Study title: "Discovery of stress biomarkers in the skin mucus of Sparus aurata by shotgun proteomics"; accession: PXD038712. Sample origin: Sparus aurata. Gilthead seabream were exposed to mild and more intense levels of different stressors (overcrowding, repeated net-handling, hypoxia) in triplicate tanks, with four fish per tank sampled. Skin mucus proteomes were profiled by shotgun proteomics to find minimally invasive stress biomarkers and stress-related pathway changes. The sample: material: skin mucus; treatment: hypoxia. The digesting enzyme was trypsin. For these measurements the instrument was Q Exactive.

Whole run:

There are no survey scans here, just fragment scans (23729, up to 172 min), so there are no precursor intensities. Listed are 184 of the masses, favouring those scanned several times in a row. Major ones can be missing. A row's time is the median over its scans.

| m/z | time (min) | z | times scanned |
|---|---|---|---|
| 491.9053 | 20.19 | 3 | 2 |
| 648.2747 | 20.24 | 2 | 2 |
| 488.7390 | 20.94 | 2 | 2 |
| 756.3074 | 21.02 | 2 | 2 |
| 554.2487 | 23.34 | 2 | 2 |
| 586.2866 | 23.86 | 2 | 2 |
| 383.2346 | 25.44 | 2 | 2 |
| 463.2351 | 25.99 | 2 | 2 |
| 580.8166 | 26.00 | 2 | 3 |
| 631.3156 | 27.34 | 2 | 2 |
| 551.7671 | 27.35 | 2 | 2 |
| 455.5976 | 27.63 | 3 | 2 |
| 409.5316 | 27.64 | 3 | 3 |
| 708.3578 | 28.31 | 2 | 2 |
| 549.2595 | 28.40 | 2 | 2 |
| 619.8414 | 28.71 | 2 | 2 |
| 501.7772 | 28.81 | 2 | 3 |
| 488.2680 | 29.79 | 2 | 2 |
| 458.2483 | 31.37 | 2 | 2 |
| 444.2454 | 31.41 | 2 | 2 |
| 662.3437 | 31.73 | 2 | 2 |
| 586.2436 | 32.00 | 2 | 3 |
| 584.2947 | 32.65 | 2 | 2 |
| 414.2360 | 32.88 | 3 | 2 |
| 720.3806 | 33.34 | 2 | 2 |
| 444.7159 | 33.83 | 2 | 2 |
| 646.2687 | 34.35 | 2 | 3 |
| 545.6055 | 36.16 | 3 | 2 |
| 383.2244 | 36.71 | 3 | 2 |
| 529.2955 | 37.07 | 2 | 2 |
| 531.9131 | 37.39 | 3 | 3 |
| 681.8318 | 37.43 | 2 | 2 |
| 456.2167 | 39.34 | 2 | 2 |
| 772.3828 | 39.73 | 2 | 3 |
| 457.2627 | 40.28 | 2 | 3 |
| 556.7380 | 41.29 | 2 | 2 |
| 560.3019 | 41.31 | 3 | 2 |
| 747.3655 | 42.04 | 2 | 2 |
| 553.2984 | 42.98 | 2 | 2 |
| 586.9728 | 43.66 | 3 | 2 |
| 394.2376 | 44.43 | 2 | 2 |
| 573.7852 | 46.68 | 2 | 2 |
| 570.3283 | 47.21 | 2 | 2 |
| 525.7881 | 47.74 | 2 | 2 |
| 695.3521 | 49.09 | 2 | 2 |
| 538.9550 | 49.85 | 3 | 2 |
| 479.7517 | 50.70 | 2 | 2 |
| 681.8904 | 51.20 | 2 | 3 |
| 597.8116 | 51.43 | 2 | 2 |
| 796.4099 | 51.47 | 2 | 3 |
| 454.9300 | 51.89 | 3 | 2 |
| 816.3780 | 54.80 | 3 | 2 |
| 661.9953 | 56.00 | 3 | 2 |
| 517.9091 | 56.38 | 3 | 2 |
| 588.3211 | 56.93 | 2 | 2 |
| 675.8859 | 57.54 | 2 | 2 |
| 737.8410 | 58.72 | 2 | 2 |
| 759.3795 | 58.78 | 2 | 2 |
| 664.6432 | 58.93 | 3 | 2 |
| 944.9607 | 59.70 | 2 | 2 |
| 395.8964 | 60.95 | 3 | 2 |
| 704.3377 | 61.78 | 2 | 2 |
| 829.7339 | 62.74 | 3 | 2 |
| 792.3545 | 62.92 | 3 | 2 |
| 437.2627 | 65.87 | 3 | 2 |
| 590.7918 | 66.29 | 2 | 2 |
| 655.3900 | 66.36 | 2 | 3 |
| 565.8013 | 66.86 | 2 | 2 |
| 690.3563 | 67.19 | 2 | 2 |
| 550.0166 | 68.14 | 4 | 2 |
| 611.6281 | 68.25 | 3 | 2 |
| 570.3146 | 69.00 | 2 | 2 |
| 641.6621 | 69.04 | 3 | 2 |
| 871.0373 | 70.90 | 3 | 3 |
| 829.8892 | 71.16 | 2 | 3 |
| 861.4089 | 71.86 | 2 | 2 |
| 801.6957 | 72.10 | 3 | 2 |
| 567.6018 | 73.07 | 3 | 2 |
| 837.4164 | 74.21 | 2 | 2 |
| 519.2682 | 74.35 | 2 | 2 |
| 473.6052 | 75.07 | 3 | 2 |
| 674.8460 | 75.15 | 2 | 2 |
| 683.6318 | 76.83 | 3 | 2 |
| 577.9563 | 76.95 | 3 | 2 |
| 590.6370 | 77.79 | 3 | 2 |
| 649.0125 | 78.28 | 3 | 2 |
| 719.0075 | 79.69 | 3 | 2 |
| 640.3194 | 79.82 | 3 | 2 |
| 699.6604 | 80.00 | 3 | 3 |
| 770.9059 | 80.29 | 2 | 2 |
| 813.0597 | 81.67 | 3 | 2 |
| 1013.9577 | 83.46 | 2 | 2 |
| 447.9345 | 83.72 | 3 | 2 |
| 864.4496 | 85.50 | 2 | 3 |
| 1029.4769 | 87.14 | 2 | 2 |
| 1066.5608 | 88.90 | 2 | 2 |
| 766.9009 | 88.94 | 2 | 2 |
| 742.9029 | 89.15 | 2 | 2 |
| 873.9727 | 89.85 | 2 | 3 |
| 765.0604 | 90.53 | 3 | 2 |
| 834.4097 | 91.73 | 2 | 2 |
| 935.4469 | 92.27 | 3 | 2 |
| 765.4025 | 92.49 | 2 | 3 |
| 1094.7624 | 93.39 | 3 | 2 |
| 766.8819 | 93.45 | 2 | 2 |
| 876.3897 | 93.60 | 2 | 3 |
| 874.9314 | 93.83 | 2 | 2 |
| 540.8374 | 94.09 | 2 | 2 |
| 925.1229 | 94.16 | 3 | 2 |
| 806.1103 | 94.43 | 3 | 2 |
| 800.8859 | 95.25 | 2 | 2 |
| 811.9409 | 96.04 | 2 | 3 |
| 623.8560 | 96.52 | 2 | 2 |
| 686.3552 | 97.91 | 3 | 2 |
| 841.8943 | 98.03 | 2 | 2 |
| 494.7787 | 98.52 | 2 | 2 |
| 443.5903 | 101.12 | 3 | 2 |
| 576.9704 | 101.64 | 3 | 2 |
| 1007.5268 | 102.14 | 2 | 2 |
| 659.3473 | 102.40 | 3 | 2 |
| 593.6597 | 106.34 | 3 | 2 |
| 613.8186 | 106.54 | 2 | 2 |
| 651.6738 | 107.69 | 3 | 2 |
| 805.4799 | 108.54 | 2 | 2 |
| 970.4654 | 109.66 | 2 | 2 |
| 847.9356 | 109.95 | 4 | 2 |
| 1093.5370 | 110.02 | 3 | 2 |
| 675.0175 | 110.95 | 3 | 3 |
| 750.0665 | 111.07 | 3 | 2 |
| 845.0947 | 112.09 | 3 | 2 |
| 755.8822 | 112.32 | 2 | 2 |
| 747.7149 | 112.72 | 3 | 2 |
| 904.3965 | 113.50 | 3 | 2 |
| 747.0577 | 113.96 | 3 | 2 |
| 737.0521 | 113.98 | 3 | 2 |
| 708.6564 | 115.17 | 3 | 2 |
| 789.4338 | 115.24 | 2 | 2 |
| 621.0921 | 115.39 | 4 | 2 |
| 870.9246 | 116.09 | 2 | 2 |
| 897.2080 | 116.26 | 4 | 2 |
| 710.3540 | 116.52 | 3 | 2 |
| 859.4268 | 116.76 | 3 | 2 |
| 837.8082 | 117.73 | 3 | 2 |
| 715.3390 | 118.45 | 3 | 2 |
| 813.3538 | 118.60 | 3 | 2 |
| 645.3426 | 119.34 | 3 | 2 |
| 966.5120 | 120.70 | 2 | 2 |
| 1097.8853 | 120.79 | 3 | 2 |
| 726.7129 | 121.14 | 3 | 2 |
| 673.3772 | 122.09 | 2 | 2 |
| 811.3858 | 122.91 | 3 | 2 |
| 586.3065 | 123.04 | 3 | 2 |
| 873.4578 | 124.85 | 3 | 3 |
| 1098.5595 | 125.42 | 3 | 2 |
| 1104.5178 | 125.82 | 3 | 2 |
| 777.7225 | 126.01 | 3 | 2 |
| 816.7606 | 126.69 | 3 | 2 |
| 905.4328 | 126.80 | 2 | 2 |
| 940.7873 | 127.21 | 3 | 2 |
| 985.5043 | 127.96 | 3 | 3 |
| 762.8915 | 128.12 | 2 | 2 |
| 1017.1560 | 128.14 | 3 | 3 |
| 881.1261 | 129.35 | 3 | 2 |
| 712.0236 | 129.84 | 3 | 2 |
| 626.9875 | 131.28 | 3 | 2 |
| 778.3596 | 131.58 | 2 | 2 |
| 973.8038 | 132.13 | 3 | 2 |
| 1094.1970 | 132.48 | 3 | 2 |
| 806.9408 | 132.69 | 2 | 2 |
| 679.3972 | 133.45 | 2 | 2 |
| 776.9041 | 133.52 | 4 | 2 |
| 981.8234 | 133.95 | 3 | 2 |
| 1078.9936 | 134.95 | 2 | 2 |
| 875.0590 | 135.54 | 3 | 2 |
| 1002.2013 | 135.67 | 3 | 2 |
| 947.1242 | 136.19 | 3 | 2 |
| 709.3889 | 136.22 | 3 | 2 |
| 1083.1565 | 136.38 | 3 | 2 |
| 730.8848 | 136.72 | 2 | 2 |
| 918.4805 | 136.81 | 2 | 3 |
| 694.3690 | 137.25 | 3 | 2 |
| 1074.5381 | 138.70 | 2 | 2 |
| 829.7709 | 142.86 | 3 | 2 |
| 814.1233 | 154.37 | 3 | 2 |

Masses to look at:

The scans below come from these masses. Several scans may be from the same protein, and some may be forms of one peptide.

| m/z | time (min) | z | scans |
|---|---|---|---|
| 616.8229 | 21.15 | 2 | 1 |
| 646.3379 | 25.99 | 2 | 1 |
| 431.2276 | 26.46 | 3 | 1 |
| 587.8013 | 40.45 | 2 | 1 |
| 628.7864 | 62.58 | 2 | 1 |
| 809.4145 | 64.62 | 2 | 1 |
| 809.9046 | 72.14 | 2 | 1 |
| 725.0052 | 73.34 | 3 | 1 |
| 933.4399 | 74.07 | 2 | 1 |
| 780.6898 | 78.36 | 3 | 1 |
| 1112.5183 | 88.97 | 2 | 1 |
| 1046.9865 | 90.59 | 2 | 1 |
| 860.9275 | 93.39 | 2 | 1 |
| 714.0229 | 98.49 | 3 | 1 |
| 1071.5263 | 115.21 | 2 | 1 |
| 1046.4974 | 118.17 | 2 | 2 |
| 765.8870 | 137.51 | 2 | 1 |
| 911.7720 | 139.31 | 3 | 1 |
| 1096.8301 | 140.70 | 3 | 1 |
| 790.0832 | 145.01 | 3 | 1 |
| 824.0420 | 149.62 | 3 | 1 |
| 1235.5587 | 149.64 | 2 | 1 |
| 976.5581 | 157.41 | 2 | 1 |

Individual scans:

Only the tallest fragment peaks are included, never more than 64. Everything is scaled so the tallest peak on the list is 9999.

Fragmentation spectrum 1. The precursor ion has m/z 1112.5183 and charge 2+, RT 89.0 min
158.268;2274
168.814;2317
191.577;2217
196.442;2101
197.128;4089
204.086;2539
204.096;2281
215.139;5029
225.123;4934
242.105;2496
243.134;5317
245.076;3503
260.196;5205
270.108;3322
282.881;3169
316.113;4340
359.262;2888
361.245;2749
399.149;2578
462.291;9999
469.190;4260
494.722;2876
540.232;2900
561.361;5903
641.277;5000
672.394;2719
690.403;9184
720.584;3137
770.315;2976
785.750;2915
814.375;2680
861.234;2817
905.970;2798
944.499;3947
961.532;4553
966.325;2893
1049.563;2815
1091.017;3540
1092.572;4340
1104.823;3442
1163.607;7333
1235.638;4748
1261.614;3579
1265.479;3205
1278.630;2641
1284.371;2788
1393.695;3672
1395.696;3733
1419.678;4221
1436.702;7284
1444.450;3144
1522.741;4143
Call: ELEDATESADAMNR[Deamidated]EVTTLK (0.99)
Protein: Myosin-9 (MYH9, A0A671YF98)
Annotated peaks: 462.29 -> y4, 690.40 -> y6, 1163.61 -> y10, 1436.70 -> y13, 561.36 -> y5, 243.13 -> b2, 260.20 -> y2, 215.14 -> a2, 641.28 -> b6-H2O, 225.12 -> b2-H2O, 961.53 -> y8, 316.11 -> EDA internal, 1092.57 -> y9, 469.19 -> b4-H2O, 1419.68 -> y13-NH3, 944.50 -> y8-NH3, 1261.61 -> y11-NH3, 245.08 -> ED internal, 770.32 -> b7-H2O, 540.23 -> b5-H2O, 361.25 -> y3, 672.39 -> y6-H2O, 1278.63 -> y11

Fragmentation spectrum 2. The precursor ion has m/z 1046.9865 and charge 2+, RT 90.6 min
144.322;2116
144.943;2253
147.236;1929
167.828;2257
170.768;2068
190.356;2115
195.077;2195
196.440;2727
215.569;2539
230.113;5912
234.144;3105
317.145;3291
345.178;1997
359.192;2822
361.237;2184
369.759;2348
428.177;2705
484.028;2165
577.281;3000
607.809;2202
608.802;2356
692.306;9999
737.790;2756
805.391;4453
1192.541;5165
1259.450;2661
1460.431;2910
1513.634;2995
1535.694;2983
Call: TQSELENVNC[Carbamidomethyl]ILN[Deamidated]DVESK (0.90)
Protein: Myosin-9 (MYH9, A0A671YF98)
Annotated peaks: 692.31 -> y6, 230.11 -> b2, 1192.54 -> y10, 805.39 -> y7, 317.15 -> b3, 234.14 -> y2, 577.28 -> y5, 428.18 -> b4-H2O, 345.18 -> y3-H2O

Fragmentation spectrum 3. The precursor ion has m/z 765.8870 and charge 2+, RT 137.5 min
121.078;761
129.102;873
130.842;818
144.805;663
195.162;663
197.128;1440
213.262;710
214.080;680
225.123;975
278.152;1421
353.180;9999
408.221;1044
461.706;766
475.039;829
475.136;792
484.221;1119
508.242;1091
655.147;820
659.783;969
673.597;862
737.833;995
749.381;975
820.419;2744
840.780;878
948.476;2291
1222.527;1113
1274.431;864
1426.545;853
Call: [Gln->pyro-Glu]-QLQMVQAQLTEMK (0.99)
Protein: Myosin-9 (MYH9, A0A671YF98)
Annotated peaks: 353.18 -> b3, 820.42 -> y7, 948.48 -> y8, 197.13 -> a2, 278.15 -> y2, 484.22 -> b4, 508.24 -> y4, 225.12 -> b2, 749.38 -> y6, 129.10 -> y1-H2O

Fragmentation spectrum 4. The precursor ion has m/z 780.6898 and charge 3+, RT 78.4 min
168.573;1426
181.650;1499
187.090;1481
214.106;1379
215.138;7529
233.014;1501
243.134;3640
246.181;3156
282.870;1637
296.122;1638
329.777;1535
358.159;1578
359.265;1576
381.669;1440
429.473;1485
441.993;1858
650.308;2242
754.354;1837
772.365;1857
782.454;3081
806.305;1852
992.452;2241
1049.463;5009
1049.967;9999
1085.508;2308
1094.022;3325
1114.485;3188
Call: IEDSC[Carbamidomethyl]IDVSRC[Carbamidomethyl]VC[Carbamidomethyl]EEELVK (0.90)
Protein: Cofilin-1-like (LOC115596464, A0A671YQQ7)
Annotated peaks: 1049.97 -> y17++ isotope, 215.14 -> a2, 1049.46 -> y17++, 243.13 -> b2, 246.18 -> y2, 358.16 -> b3, 359.27 -> y3

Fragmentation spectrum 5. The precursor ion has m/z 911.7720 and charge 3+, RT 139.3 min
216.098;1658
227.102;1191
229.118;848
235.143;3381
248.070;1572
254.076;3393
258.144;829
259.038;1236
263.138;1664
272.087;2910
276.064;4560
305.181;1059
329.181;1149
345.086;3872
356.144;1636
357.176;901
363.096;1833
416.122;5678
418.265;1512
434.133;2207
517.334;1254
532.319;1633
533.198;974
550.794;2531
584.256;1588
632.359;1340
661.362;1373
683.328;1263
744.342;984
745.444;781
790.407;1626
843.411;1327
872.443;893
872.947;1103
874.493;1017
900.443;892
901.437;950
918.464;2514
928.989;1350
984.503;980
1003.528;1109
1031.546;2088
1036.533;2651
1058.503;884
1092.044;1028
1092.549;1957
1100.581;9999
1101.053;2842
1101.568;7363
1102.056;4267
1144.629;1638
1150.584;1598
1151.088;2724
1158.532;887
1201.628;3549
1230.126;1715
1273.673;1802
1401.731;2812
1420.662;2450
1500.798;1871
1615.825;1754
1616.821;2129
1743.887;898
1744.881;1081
Call: DC[Carbamidomethyl]SAVESQLQDVQELLQEETRQK (0.99)
Protein: Myosin-9 (MYH9, A0A671YF98)
Annotated peaks: 416.12 -> b4-H2O, 276.06 -> b2, 345.09 -> b3-H2O, 1101.05 -> y18++, 1401.73 -> y11, 1151.09 -> y19++ isotope, 1036.53 -> y17++, 918.46 -> y7, 434.13 -> b4, 1616.82 -> y13 isotope, 1031.55 -> y8, 1092.55 -> y18-NH3++, 1500.80 -> y12, 363.10 -> b3, 1273.67 -> y10, 1615.83 -> y13, 216.10 -> SQ internal, 1144.63 -> y9, 532.32 -> y4, 790.41 -> y6, 1150.58 -> y19++, 248.07 -> a2, 661.36 -> y5, 928.99 -> y15++, 329.18 -> SQL internal, 872.95 -> y14++ isotope, 1744.88 -> y14 isotope, 1092.04 -> y18-H2O++, 984.50 -> y16-NH3++, 533.20 -> b5, 901.44 -> y7-NH3, 357.18 -> LQD internal, 1743.89 -> y14, 872.44 -> y14++, 900.44 -> y7-H2O, 229.12 -> VE internal, 258.14 -> y2-NH3

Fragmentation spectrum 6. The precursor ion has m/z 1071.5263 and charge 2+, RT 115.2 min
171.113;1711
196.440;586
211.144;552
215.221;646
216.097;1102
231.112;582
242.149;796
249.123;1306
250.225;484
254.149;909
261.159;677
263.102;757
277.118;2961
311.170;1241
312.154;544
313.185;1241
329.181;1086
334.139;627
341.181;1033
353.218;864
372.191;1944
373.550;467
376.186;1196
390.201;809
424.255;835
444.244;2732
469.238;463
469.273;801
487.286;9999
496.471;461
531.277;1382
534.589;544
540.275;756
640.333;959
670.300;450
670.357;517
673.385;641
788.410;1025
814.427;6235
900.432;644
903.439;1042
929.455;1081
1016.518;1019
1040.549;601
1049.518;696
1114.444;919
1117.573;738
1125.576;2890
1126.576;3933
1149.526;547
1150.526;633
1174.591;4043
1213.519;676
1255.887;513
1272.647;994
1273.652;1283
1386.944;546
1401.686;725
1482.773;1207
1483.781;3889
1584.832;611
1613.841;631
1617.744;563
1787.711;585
Call: EFIFDASRGTLDDSVPSGVK picked at isotope +2 (0.90)
Protein: Plakophilin 1 (PKP1, A0A671YI06)
Annotated peaks: 487.29 -> y5, 1174.59 -> y12, 277.12 -> b2, 372.19 -> b3-H2O, 249.12 -> a2, 376.19 -> IFD internal, 903.44 -> y9, 341.18 -> VPSG internal, 788.41 -> y8, 1016.52 -> y10, 390.20 -> b3, 469.27 -> y5-H2O, 1117.57 -> y11, 673.39 -> y7, 334.14 -> FDA internal

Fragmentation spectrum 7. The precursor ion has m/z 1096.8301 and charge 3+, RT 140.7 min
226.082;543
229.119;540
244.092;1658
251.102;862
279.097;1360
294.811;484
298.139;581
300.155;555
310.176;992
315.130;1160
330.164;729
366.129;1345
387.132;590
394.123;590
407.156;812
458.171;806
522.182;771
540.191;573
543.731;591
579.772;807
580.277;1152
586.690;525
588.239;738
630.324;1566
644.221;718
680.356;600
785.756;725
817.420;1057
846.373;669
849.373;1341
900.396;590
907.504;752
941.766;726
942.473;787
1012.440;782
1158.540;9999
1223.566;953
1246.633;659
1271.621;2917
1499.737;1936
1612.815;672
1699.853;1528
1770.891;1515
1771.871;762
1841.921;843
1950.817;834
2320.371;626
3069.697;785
Call: SSSYDYDALDQAMAASIEVLPEDHQELYK (0.90)
Protein: Apoptotic peptidase activating factor 1 (APAF1, A0A671VVD9)
Annotated peaks: 1158.54 -> y9, 1271.62 -> y10, 1499.74 -> y12, 244.09 -> b3-H2O, 1699.85 -> y14, 1770.89 -> y15, 279.10 -> YD internal, 366.13 -> SYD internal, 315.13 -> DQA internal, 580.28 -> y9++ isotope, 817.42 -> y6, 310.18 -> y2, 251.10 -> SY internal, 1841.92 -> y16, 407.16 -> b4-H2O, 579.77 -> y9++, 522.18 -> b5-H2O, 330.16 -> SIE internal, 1612.82 -> y13, 680.36 -> y5, 394.12 -> DYD internal, 540.19 -> b5, 300.16 -> DAL internal, 229.12 -> LD internal

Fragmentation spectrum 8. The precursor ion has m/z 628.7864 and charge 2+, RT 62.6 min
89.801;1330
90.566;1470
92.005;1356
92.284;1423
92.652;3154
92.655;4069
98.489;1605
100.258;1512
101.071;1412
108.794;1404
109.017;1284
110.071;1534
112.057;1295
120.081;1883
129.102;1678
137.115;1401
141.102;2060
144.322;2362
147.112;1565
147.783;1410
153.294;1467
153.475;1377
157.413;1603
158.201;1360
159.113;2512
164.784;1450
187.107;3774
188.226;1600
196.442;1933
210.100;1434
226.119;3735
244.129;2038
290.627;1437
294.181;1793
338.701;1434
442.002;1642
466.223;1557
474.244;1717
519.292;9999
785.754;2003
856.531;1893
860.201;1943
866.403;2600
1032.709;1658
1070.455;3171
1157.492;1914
Call: VSGM[Oxidation]SEMPGAFK (0.90) / VSGMSEM[Oxidation]PGAFK (0.10)
Protein: Myosin-9 (MYH9, A0A671YF98)
Annotated peaks (best match): 519.29 -> y5, 187.11 -> b2, 226.12 -> b3-H2O, 1070.46 -> y10, 866.40 -> y8, 159.11 -> a2, 244.13 -> b3, 1157.49 -> y11, 120.08 -> immonium F, 294.18 -> y2, 129.10 -> y1-H2O, 147.11 -> y1

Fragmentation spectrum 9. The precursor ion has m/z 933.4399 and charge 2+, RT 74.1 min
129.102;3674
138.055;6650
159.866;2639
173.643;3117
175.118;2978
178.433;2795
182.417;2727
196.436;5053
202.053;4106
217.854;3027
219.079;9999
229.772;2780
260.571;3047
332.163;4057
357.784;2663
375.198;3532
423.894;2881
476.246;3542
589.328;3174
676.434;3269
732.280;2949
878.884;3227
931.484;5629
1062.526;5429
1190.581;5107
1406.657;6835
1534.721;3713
Call: AM[Oxidation]LQTDQMNVELTAER (0.99)
Protein: Myosin-9 (MYH9, A0A671YF98)
Annotated peaks: 219.08 -> b2, 1406.66 -> y12, 931.48 -> y8, 1062.53 -> y9, 1190.58 -> y10, 332.16 -> b3, 1534.72 -> y13, 476.25 -> y4, 375.20 -> y3, 589.33 -> y5, 175.12 -> y1

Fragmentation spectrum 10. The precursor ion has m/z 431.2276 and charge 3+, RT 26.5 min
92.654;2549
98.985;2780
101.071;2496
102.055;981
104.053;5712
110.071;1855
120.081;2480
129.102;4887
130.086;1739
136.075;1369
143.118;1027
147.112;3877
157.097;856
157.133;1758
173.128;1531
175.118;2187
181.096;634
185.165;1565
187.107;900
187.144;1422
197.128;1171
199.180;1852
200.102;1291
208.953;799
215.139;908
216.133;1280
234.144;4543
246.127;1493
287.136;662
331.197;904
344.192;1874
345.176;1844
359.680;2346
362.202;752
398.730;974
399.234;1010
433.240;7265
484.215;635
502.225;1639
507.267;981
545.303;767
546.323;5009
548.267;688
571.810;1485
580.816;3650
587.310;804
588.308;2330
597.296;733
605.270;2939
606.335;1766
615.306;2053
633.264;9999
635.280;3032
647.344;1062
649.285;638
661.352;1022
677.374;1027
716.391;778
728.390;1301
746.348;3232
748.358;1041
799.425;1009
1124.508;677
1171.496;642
Call: MSREEILAQSK (0.99)
Protein: Myosin-9 (MYH9, A0A671YF98)
Annotated peaks: 633.26 -> b5, 433.24 -> y4, 104.05 -> immonium M, 546.32 -> y5, 129.10 -> y1-H2O, 234.14 -> y2, 147.11 -> y1, 580.82 -> y10++, 746.35 -> b6, 605.27 -> a5, 101.07 -> immonium Q, 344.19 -> y3-H2O, 345.18 -> y3-NH3, 130.09 -> y1-NH3, 502.23 -> SREE internal, 571.81 -> y10-H2O++, 200.10 -> AQ internal, 216.13 -> y2-H2O, 102.06 -> immonium E, 362.20 -> y3, 287.14 -> AQS internal

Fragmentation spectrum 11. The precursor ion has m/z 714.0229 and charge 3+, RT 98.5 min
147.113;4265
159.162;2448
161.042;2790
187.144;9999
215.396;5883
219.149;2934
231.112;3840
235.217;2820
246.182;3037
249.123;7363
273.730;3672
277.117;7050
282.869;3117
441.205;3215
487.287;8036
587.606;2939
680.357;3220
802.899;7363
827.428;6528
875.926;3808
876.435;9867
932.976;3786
Call: EFIFDASRGTLDDSVPSGVK (0.90)
Protein: Plakophilin 1 (PKP1, A0A671YI06)
Annotated peaks: 487.29 -> y5, 249.12 -> a2, 277.12 -> b2, 147.11 -> y1, 875.93 -> b16++, 246.18 -> y2

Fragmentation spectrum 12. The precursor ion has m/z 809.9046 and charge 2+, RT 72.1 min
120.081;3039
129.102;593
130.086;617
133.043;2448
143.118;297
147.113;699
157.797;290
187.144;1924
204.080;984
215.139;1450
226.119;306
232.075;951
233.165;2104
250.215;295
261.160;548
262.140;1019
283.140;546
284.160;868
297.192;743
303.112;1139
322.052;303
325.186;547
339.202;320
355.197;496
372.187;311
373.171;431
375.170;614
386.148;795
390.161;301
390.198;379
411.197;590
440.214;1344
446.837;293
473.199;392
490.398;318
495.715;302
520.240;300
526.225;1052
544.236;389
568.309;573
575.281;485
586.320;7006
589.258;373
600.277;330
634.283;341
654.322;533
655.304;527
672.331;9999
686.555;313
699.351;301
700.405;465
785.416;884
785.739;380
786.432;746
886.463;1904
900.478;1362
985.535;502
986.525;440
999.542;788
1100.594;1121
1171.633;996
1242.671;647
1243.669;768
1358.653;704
Call: FLSN[Deamidated]GNVTIPGQQDK (0.95)
Protein: Myosin-9 (MYH9, A0A671YF98)
Annotated peaks: 672.33 -> y6, 120.08 -> immonium F, 233.17 -> a2, 187.14 -> TI-CO internal, 886.46 -> y8, 215.14 -> TI internal, 526.23 -> PGQQD internal, 262.14 -> y2, 785.42 -> y7, 1358.65 -> y13, 147.11 -> y1, 130.09 -> y1-NH3, 129.10 -> y1-H2O, 411.20 -> PGQQ internal, 261.16 -> b2, 283.14 -> PGQ internal, 654.32 -> y6-H2O, 655.30 -> y6-NH3, 985.54 -> y9, 575.28 -> y5, 373.17 -> y3-NH3, 390.20 -> y3, 634.28 -> b6, 372.19 -> y3-H2O, 520.24 -> b5

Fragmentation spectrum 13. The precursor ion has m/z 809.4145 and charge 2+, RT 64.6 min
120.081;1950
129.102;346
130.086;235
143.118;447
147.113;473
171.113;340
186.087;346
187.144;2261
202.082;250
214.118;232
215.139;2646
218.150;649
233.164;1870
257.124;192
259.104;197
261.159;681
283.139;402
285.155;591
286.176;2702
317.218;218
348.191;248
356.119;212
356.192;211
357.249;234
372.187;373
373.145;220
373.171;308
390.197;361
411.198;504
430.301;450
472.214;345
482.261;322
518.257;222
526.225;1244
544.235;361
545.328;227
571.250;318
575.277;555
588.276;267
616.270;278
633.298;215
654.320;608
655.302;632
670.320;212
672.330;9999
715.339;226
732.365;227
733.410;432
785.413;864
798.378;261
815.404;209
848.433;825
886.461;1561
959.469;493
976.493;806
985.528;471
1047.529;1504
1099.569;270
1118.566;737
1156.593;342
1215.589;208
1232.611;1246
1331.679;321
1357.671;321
Compared with scan 12, this peptide measures about 0.98 Da lighter. Recurring here: scan 12's b2, y1, y3, y5, y6, y7, y8 and y9. Moved by the same mass: scan 12's b6 to 633.30, y13 to 1357.67.
Call: FLSNGNVTIPGQQDK (0.99)
Protein: Myosin-9 (MYH9, A0A671YF98)
Annotated peaks: 672.33 -> y6, 120.08 -> immonium F, 233.16 -> a2, 886.46 -> y8, 526.23 -> PGQQD internal, 785.41 -> y7, 261.16 -> b2, 655.30 -> y6-NH3, 654.32 -> y6-H2O, 575.28 -> y5, 411.20 -> PGQQ internal, 147.11 -> y1, 985.53 -> y9, 283.14 -> PGQ internal, 372.19 -> y3-H2O, 390.20 -> y3, 129.10 -> y1-H2O, 186.09 -> GQ internal, 1156.59 -> y11, 1357.67 -> y13, 373.17 -> y3-NH3, 616.27 -> b6-NH3, 1099.57 -> y10, 202.08 -> SN internal, 348.19 -> b3, 130.09 -> y1-NH3, 214.12 -> NV internal, 732.37 -> b7, 715.34 -> b7-NH3, 518.26 -> y4, 373.15 -> SNGN internal, 633.30 -> b6, 815.40 -> b8-H2O, 259.10 -> SNG internal, 257.12 -> QQ internal
Likely also present: TLAVNAAQDSTDLVAK, charge 2, m/z 808.93; its peaks: 215.14 -> b2, 218.15 -> y2, 286.18 -> b3, 317.22 -> y3, 430.30 -> y4, 545.33 -> y5, 733.41 -> y7, 848.43 -> y8, 976.49 -> y9, 1047.53 -> y10, 1118.57 -> y11, 1232.61 -> y12, 1331.68 -> y13

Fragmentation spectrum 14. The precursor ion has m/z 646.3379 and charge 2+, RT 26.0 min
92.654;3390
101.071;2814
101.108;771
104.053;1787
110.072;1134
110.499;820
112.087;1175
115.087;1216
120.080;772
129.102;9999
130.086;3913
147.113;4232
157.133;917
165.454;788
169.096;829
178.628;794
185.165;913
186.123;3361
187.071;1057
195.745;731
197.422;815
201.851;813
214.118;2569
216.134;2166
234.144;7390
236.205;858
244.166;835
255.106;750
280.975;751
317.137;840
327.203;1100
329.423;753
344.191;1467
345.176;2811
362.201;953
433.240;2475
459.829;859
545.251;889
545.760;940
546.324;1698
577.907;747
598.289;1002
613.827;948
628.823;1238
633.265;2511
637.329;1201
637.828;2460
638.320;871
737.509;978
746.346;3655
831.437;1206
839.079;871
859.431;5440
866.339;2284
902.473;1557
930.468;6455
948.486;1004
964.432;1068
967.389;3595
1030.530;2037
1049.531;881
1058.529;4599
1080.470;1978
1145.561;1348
The same neutral mass as scan 10, in a different charge state and at about the same time. Recurring here: that scan's b5, b6, y1, y2, y3, y4 and y5.
Call: MSREEILAQSK (0.99)
Protein: Myosin-9 (MYH9, A0A671YF98)
Annotated peaks: 129.10 -> y1-H2O, 234.14 -> y2, 930.47 -> b8, 859.43 -> b7, 1058.53 -> b9, 147.11 -> y1, 130.09 -> y1-NH3, 746.35 -> b6, 101.07 -> immonium Q, 345.18 -> y3-NH3, 633.27 -> b5, 433.24 -> y4, 637.83 -> precursor-NH3++, 216.13 -> y2-H2O, 1030.53 -> a9, 104.05 -> immonium M, 546.32 -> y5, 902.47 -> a8, 344.19 -> y3-H2O, 1145.56 -> b10, 831.44 -> a7, 637.33 -> precursor-H2O++, 112.09 -> immonium R-NH3, 362.20 -> y3, 317.14 -> b5++, 101.11 -> immonium K
Likely also present: NVLTGSADNSC[Carbamidomethyl]R, charge 2, m/z 647.30; its peaks: 214.12 -> b2, 327.20 -> b3, 866.34 -> y8, 967.39 -> y9, 1080.47 -> y10

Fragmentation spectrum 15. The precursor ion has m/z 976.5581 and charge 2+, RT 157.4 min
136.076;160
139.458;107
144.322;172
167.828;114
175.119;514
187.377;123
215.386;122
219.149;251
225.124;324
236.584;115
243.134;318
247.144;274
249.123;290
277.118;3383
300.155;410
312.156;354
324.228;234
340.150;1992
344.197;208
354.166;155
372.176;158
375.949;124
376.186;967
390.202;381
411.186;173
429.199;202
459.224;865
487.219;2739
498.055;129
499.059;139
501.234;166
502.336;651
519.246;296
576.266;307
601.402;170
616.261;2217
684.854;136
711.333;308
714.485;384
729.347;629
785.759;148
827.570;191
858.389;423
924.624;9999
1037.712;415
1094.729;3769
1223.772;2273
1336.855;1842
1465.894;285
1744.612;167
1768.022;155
Call: [Gln->pyro-Glu]-QEVFELEGIPILVTLLR (0.99)
Protein: Plakophilin 1 (PKP1, A0A671YI06)
Annotated peaks: 924.62 -> y8, 1094.73 -> y10, 277.12 -> FE internal, 487.22 -> b4, 1223.77 -> y11, 616.26 -> b5, 340.15 -> b3, 1336.86 -> y12, 376.19 -> EVF internal, 459.22 -> a4, 502.34 -> y4, 729.35 -> b6, 175.12 -> y1, 858.39 -> b7, 1037.71 -> y9, 300.16 -> LEG internal, 714.49 -> y6, 390.20 -> FEL internal, 312.16 -> a3, 225.12 -> EL-H2O internal, 243.13 -> EL internal, 711.33 -> b6-H2O, 519.25 -> FELE internal, 249.12 -> FE-CO internal, 1465.89 -> y13, 247.14 -> VF internal, 219.15 -> VF-CO internal, 324.23 -> IPI internal, 429.20 -> ELEG internal, 827.57 -> y7, 601.40 -> y5, 372.18 -> ELE internal, 354.17 -> ELE-H2O internal

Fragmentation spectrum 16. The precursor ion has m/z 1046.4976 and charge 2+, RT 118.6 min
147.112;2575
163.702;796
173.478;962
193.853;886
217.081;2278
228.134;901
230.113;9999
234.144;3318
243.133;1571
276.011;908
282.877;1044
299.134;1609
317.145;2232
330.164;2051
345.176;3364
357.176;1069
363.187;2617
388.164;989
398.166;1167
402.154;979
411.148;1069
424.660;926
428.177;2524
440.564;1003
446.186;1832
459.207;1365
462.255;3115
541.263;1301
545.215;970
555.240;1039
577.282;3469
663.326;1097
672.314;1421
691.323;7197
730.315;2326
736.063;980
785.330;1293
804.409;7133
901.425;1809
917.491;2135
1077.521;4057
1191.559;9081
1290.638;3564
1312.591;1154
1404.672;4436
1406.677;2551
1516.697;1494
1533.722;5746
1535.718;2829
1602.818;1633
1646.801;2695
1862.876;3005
Compared with scan 2, this peptide measures about 0.98 Da lighter. Recurring here: that scan's b2, b3, y2 and y5. Moved by the same mass: that scan's y6 to 691.32, y7 to 804.41, y10 to 1191.56.
Call: TQSELENVNC[Carbamidomethyl]ILNDVESK (0.99)
Protein: Myosin-9 (MYH9, A0A671YF98)
Annotated peaks: 230.11 -> b2, 1191.56 -> y10, 691.32 -> y6, 804.41 -> y7, 1533.72 -> y13, 1404.67 -> y12, 1077.52 -> y9, 1290.64 -> y11, 577.28 -> y5, 345.18 -> y3-H2O, 234.14 -> y2, 462.26 -> y4, 1862.88 -> y16, 1646.80 -> y14, 363.19 -> y3, 147.11 -> y1, 428.18 -> b4-H2O, 217.08 -> SE internal, 317.15 -> b3, 917.49 -> y8, 330.16 -> SEL internal, 446.19 -> b4, 901.43 -> b8, 299.13 -> b3-H2O, 243.13 -> EL internal, 1516.70 -> y13-NH3, 459.21 -> SELE internal, 541.26 -> b5-H2O, 785.33 -> b7-NH3, 357.18 -> LEN internal, 388.16 -> NC[Carbamidomethyl]I internal, 228.13 -> LN internal

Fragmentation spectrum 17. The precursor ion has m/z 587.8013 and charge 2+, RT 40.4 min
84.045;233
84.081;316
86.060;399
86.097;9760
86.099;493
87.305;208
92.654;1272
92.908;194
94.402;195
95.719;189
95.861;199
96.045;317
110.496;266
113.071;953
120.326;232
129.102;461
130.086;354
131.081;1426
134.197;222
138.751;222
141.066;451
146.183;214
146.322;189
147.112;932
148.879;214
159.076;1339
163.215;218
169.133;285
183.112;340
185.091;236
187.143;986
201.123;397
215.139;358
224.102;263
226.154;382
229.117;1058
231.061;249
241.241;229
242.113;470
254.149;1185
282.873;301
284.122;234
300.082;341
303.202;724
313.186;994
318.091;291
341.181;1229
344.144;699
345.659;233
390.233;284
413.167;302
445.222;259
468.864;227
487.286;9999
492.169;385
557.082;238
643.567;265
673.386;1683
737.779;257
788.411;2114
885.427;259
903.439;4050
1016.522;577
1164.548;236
Call: GTLDDSVPSGVK (0.99)
Protein: Plakophilin 1 (PKP1, A0A671YI06)
Annotated peaks: 487.29 -> y5, 86.10 -> immonium L/I, 903.44 -> y9, 788.41 -> y8, 673.39 -> y7, 131.08 -> a2, 159.08 -> b2, 341.18 -> VPSG internal, 254.15 -> b3-H2O, 229.12 -> LD internal, 187.14 -> TL-CO internal, 147.11 -> y1, 303.20 -> y3, 344.14 -> LDD internal, 1016.52 -> y10, 242.11 -> PSG internal, 129.10 -> y1-H2O, 141.07 -> b2-H2O, 201.12 -> LD-CO internal, 215.14 -> TL internal, 130.09 -> y1-NH3, 300.08 -> DDS-H2O internal, 84.08 -> immonium K-NH3, 318.09 -> DDS internal, 390.23 -> y4, 224.10 -> PSG-H2O internal, 885.43 -> y9-H2O, 231.06 -> DD internal, 185.09 -> PS internal

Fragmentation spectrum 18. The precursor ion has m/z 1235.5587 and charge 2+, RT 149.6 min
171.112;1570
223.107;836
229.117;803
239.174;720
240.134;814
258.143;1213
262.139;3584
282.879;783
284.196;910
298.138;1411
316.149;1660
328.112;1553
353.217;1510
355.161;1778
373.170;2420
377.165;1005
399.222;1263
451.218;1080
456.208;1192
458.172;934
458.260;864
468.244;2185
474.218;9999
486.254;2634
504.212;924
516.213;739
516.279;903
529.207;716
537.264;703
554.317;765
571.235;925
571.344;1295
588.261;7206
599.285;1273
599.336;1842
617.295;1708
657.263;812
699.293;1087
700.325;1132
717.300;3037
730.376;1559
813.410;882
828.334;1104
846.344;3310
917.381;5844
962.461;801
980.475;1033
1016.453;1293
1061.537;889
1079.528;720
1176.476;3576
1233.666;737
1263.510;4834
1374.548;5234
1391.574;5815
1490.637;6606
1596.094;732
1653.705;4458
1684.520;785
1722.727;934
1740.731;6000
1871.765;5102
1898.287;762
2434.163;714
Call: GLIDSLMSYVQSC[Carbamidomethyl]VAEENPDDK (0.99)
Protein: Plakophilin 1 (PKP1, A0A671YI06)
Annotated peaks: 474.22 -> y4, 588.26 -> y5, 1490.64 -> y13, 1740.73 -> y15, 917.38 -> y8, 1391.57 -> y12, 1374.55 -> y12-NH3, 1871.77 -> y16, 1263.51 -> y11, 1653.71 -> y14, 262.14 -> y2, 1176.48 -> y10, 846.34 -> y7, 717.30 -> y6, 486.25 -> b5, 468.24 -> b5-H2O, 599.34 -> b6, 316.15 -> IDS internal, 171.11 -> b2, 730.38 -> b7, 328.11 -> PDD internal, 298.14 -> IDS-H2O internal, 571.34 -> a6, 1016.45 -> y9, 399.22 -> b4, 456.21 -> y4-H2O, 828.33 -> y7-H2O, 699.29 -> y6-H2O, 980.48 -> b9, 377.17 -> y3, 1722.73 -> y15-H2O, 571.24 -> y5-NH3, 284.20 -> b3, 1061.54 -> b10-H2O, 458.26 -> a5, 229.12 -> ID internal, 962.46 -> b9-H2O

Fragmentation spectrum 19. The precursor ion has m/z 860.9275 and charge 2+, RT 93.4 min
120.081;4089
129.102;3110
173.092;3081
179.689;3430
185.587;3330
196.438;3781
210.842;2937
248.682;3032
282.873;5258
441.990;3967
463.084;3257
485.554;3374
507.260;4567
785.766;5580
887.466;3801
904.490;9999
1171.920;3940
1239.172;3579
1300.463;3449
Call: ATADSELEGQVISC[Carbamidomethyl]LK (0.60)
Protein: Golgi apparatus protein 1 (GLG1, A0A671U4U0), if the peptide is right
Annotated peaks: 904.49 -> y8, 507.26 -> y4, 887.47 -> y8-NH3, 129.10 -> y1-H2O, 173.09 -> b2

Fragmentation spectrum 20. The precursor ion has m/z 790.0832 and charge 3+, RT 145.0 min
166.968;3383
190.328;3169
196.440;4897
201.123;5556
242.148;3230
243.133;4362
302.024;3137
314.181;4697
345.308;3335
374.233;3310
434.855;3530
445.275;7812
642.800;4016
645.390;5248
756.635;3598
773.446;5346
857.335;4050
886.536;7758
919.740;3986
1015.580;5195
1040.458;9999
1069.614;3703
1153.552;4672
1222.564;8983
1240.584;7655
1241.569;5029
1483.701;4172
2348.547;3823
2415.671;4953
Call: [Gln->pyro-Glu]-QALESERNELSIELQSLLQGK (0.90)
Protein: Myosin-9 (MYH9, A0A671YF98)
Annotated peaks: 1040.46 -> b9, 1222.56 -> b11-H2O, 445.28 -> y4, 886.54 -> y8, 1240.58 -> b11, 201.12 -> LS internal, 773.45 -> y7, 645.39 -> y6, 1015.58 -> y9, 314.18 -> y3-H2O, 1153.55 -> b10, 243.13 -> LE internal, 242.15 -> LQ internal

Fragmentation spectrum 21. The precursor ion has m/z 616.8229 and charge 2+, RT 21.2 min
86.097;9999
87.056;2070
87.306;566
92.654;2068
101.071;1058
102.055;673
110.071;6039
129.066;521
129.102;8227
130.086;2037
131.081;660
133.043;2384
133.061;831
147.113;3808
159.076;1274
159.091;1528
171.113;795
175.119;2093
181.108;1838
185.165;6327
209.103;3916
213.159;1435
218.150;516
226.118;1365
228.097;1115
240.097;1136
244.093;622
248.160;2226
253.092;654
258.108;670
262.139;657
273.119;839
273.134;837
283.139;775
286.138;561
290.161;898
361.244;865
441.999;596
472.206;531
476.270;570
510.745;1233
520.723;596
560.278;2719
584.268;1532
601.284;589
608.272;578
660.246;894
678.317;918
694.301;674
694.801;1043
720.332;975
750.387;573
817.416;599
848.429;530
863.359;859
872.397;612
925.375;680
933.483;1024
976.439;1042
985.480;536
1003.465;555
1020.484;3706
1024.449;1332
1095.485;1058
Call: IVGDKDEDITK (0.99)
Protein: Crystallin beta-gamma domain containing 1a (crybg1a, A0A671W128)
Annotated peaks: 86.10 -> immonium L/I, 129.10 -> y1-H2O, 185.17 -> a2, 147.11 -> y1, 1020.48 -> y9, 560.28 -> y10++, 248.16 -> y2, 130.09 -> y1-NH3, 213.16 -> b2, 510.75 -> y9++, 720.33 -> y6, 361.24 -> y3, 102.06 -> immonium E, 872.40 -> b8, 476.27 -> y4, 1003.47 -> y9-NH3, 985.48 -> b9, 848.43 -> y7

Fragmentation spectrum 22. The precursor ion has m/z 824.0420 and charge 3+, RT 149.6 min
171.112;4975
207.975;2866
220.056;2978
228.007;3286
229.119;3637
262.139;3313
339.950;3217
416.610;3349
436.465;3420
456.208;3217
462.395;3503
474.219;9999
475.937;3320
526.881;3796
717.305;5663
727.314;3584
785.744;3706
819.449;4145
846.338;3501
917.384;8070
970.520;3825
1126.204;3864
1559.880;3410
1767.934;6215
Same neutral mass as scan 18, at another charge and at about the same time. Recurring here: scan 18's b2, y2, y4, y6, y7 and y8.
Call: GLIDSLMSYVQSC[Carbamidomethyl]VAEENPDDK (0.90)
Protein: Plakophilin 1 (PKP1, A0A671YI06)
Annotated peaks: 474.22 -> y4, 917.38 -> y8, 717.31 -> y6, 171.11 -> b2, 846.34 -> y7, 262.14 -> y2, 456.21 -> y4-H2O

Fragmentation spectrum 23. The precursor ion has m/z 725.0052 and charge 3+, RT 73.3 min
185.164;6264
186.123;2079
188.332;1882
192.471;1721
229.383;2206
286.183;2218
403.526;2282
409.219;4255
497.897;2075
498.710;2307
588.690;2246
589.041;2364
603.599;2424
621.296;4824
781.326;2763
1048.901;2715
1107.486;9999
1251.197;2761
Call: VLENFYGKDPQTC[Carbamidomethyl]PDFSR (0.60)
Protein: Aldehyde dehydrogenase (ALDH3B2, A0A671U8A5), if the peptide is right
Annotated peaks: 1107.49 -> y9, 185.16 -> a2, 621.30 -> y5, 409.22 -> y3, 781.33 -> y6, 186.12 -> GK internal

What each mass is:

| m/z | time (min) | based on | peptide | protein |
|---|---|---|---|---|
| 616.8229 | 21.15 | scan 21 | IVGDKDEDITK | crybg1a |
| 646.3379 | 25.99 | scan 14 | MSREEILAQSK | MYH9 |
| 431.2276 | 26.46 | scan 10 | MSREEILAQSK | MYH9 |
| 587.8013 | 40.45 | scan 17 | GTLDDSVPSGVK | PKP1 |
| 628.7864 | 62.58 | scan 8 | VSGM[Oxidation]SEMPGAFK (site uncertain) | MYH9 |
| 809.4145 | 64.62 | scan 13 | FLSNGNVTIPGQQDK | MYH9 |
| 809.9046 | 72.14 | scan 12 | FLSN[Deamidated]GNVTIPGQQDK | MYH9 |
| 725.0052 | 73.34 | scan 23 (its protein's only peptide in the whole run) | VLENFYGKDPQTC[Carbamidomethyl]PDFSR (uncertain) | ALDH3B2, if the peptide is right (rests on one peptide) |
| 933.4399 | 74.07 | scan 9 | AM[Oxidation]LQTDQMNVELTAER | MYH9 |
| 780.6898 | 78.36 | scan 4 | IEDSC[Carbamidomethyl]IDVSRC[Carbamidomethyl]VC[Carbamidomethyl]EEELVK | Cofilin-1-like (A0A671YQQ7) |
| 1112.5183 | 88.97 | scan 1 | ELEDATESADAMNR[Deamidated]EVTTLK | MYH9 |
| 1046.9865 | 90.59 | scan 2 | TQSELENVNC[Carbamidomethyl]ILN[Deamidated]DVESK | MYH9 |
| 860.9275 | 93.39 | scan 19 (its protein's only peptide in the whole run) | ATADSELEGQVISC[Carbamidomethyl]LK (uncertain) | GLG1, if the peptide is right (rests on one peptide) |
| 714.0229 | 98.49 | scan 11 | EFIFDASRGTLDDSVPSGVK | PKP1 |
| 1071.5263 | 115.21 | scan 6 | EFIFDASRGTLDDSVPSGVK picked at isotope +2 | PKP1 |
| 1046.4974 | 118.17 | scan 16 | TQSELENVNC[Carbamidomethyl]ILNDVESK | MYH9 |
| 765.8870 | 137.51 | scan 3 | [Gln->pyro-Glu]-QLQMVQAQLTEMK | MYH9 |
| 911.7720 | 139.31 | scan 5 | DC[Carbamidomethyl]SAVESQLQDVQELLQEETRQK | MYH9 |
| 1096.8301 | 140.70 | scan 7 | SSSYDYDALDQAMAASIEVLPEDHQELYK | APAF1 |
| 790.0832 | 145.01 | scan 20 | [Gln->pyro-Glu]-QALESERNELSIELQSLLQGK | MYH9 |
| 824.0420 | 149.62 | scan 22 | GLIDSLMSYVQSC[Carbamidomethyl]VAEENPDDK | PKP1 |
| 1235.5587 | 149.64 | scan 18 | GLIDSLMSYVQSC[Carbamidomethyl]VAEENPDDK | PKP1 |
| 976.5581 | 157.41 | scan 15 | [Gln->pyro-Glu]-QEVFELEGIPILVTLLR | PKP1 |

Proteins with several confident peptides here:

- Scans 1, 2, 3, 5, 8, 9, 10, 12, 13, 14, 16 and 20: 9 peptides of Myosin-9 (MYH9, A0A671YF98). These scans cover residues 303-317, 635-646, 1224-1244, 1282-1299, 1306-1328, 1362-1374, 1663-1673, 1759-1774 and 1903-1922 of its 1961 residues.
- Scans 6, 11, 15, 17, 18 and 22: 4 peptides of Plakophilin 1 (PKP1, A0A671YI06). These scans cover residues 282-298, 427-448 and 503-522 of its 727 residues.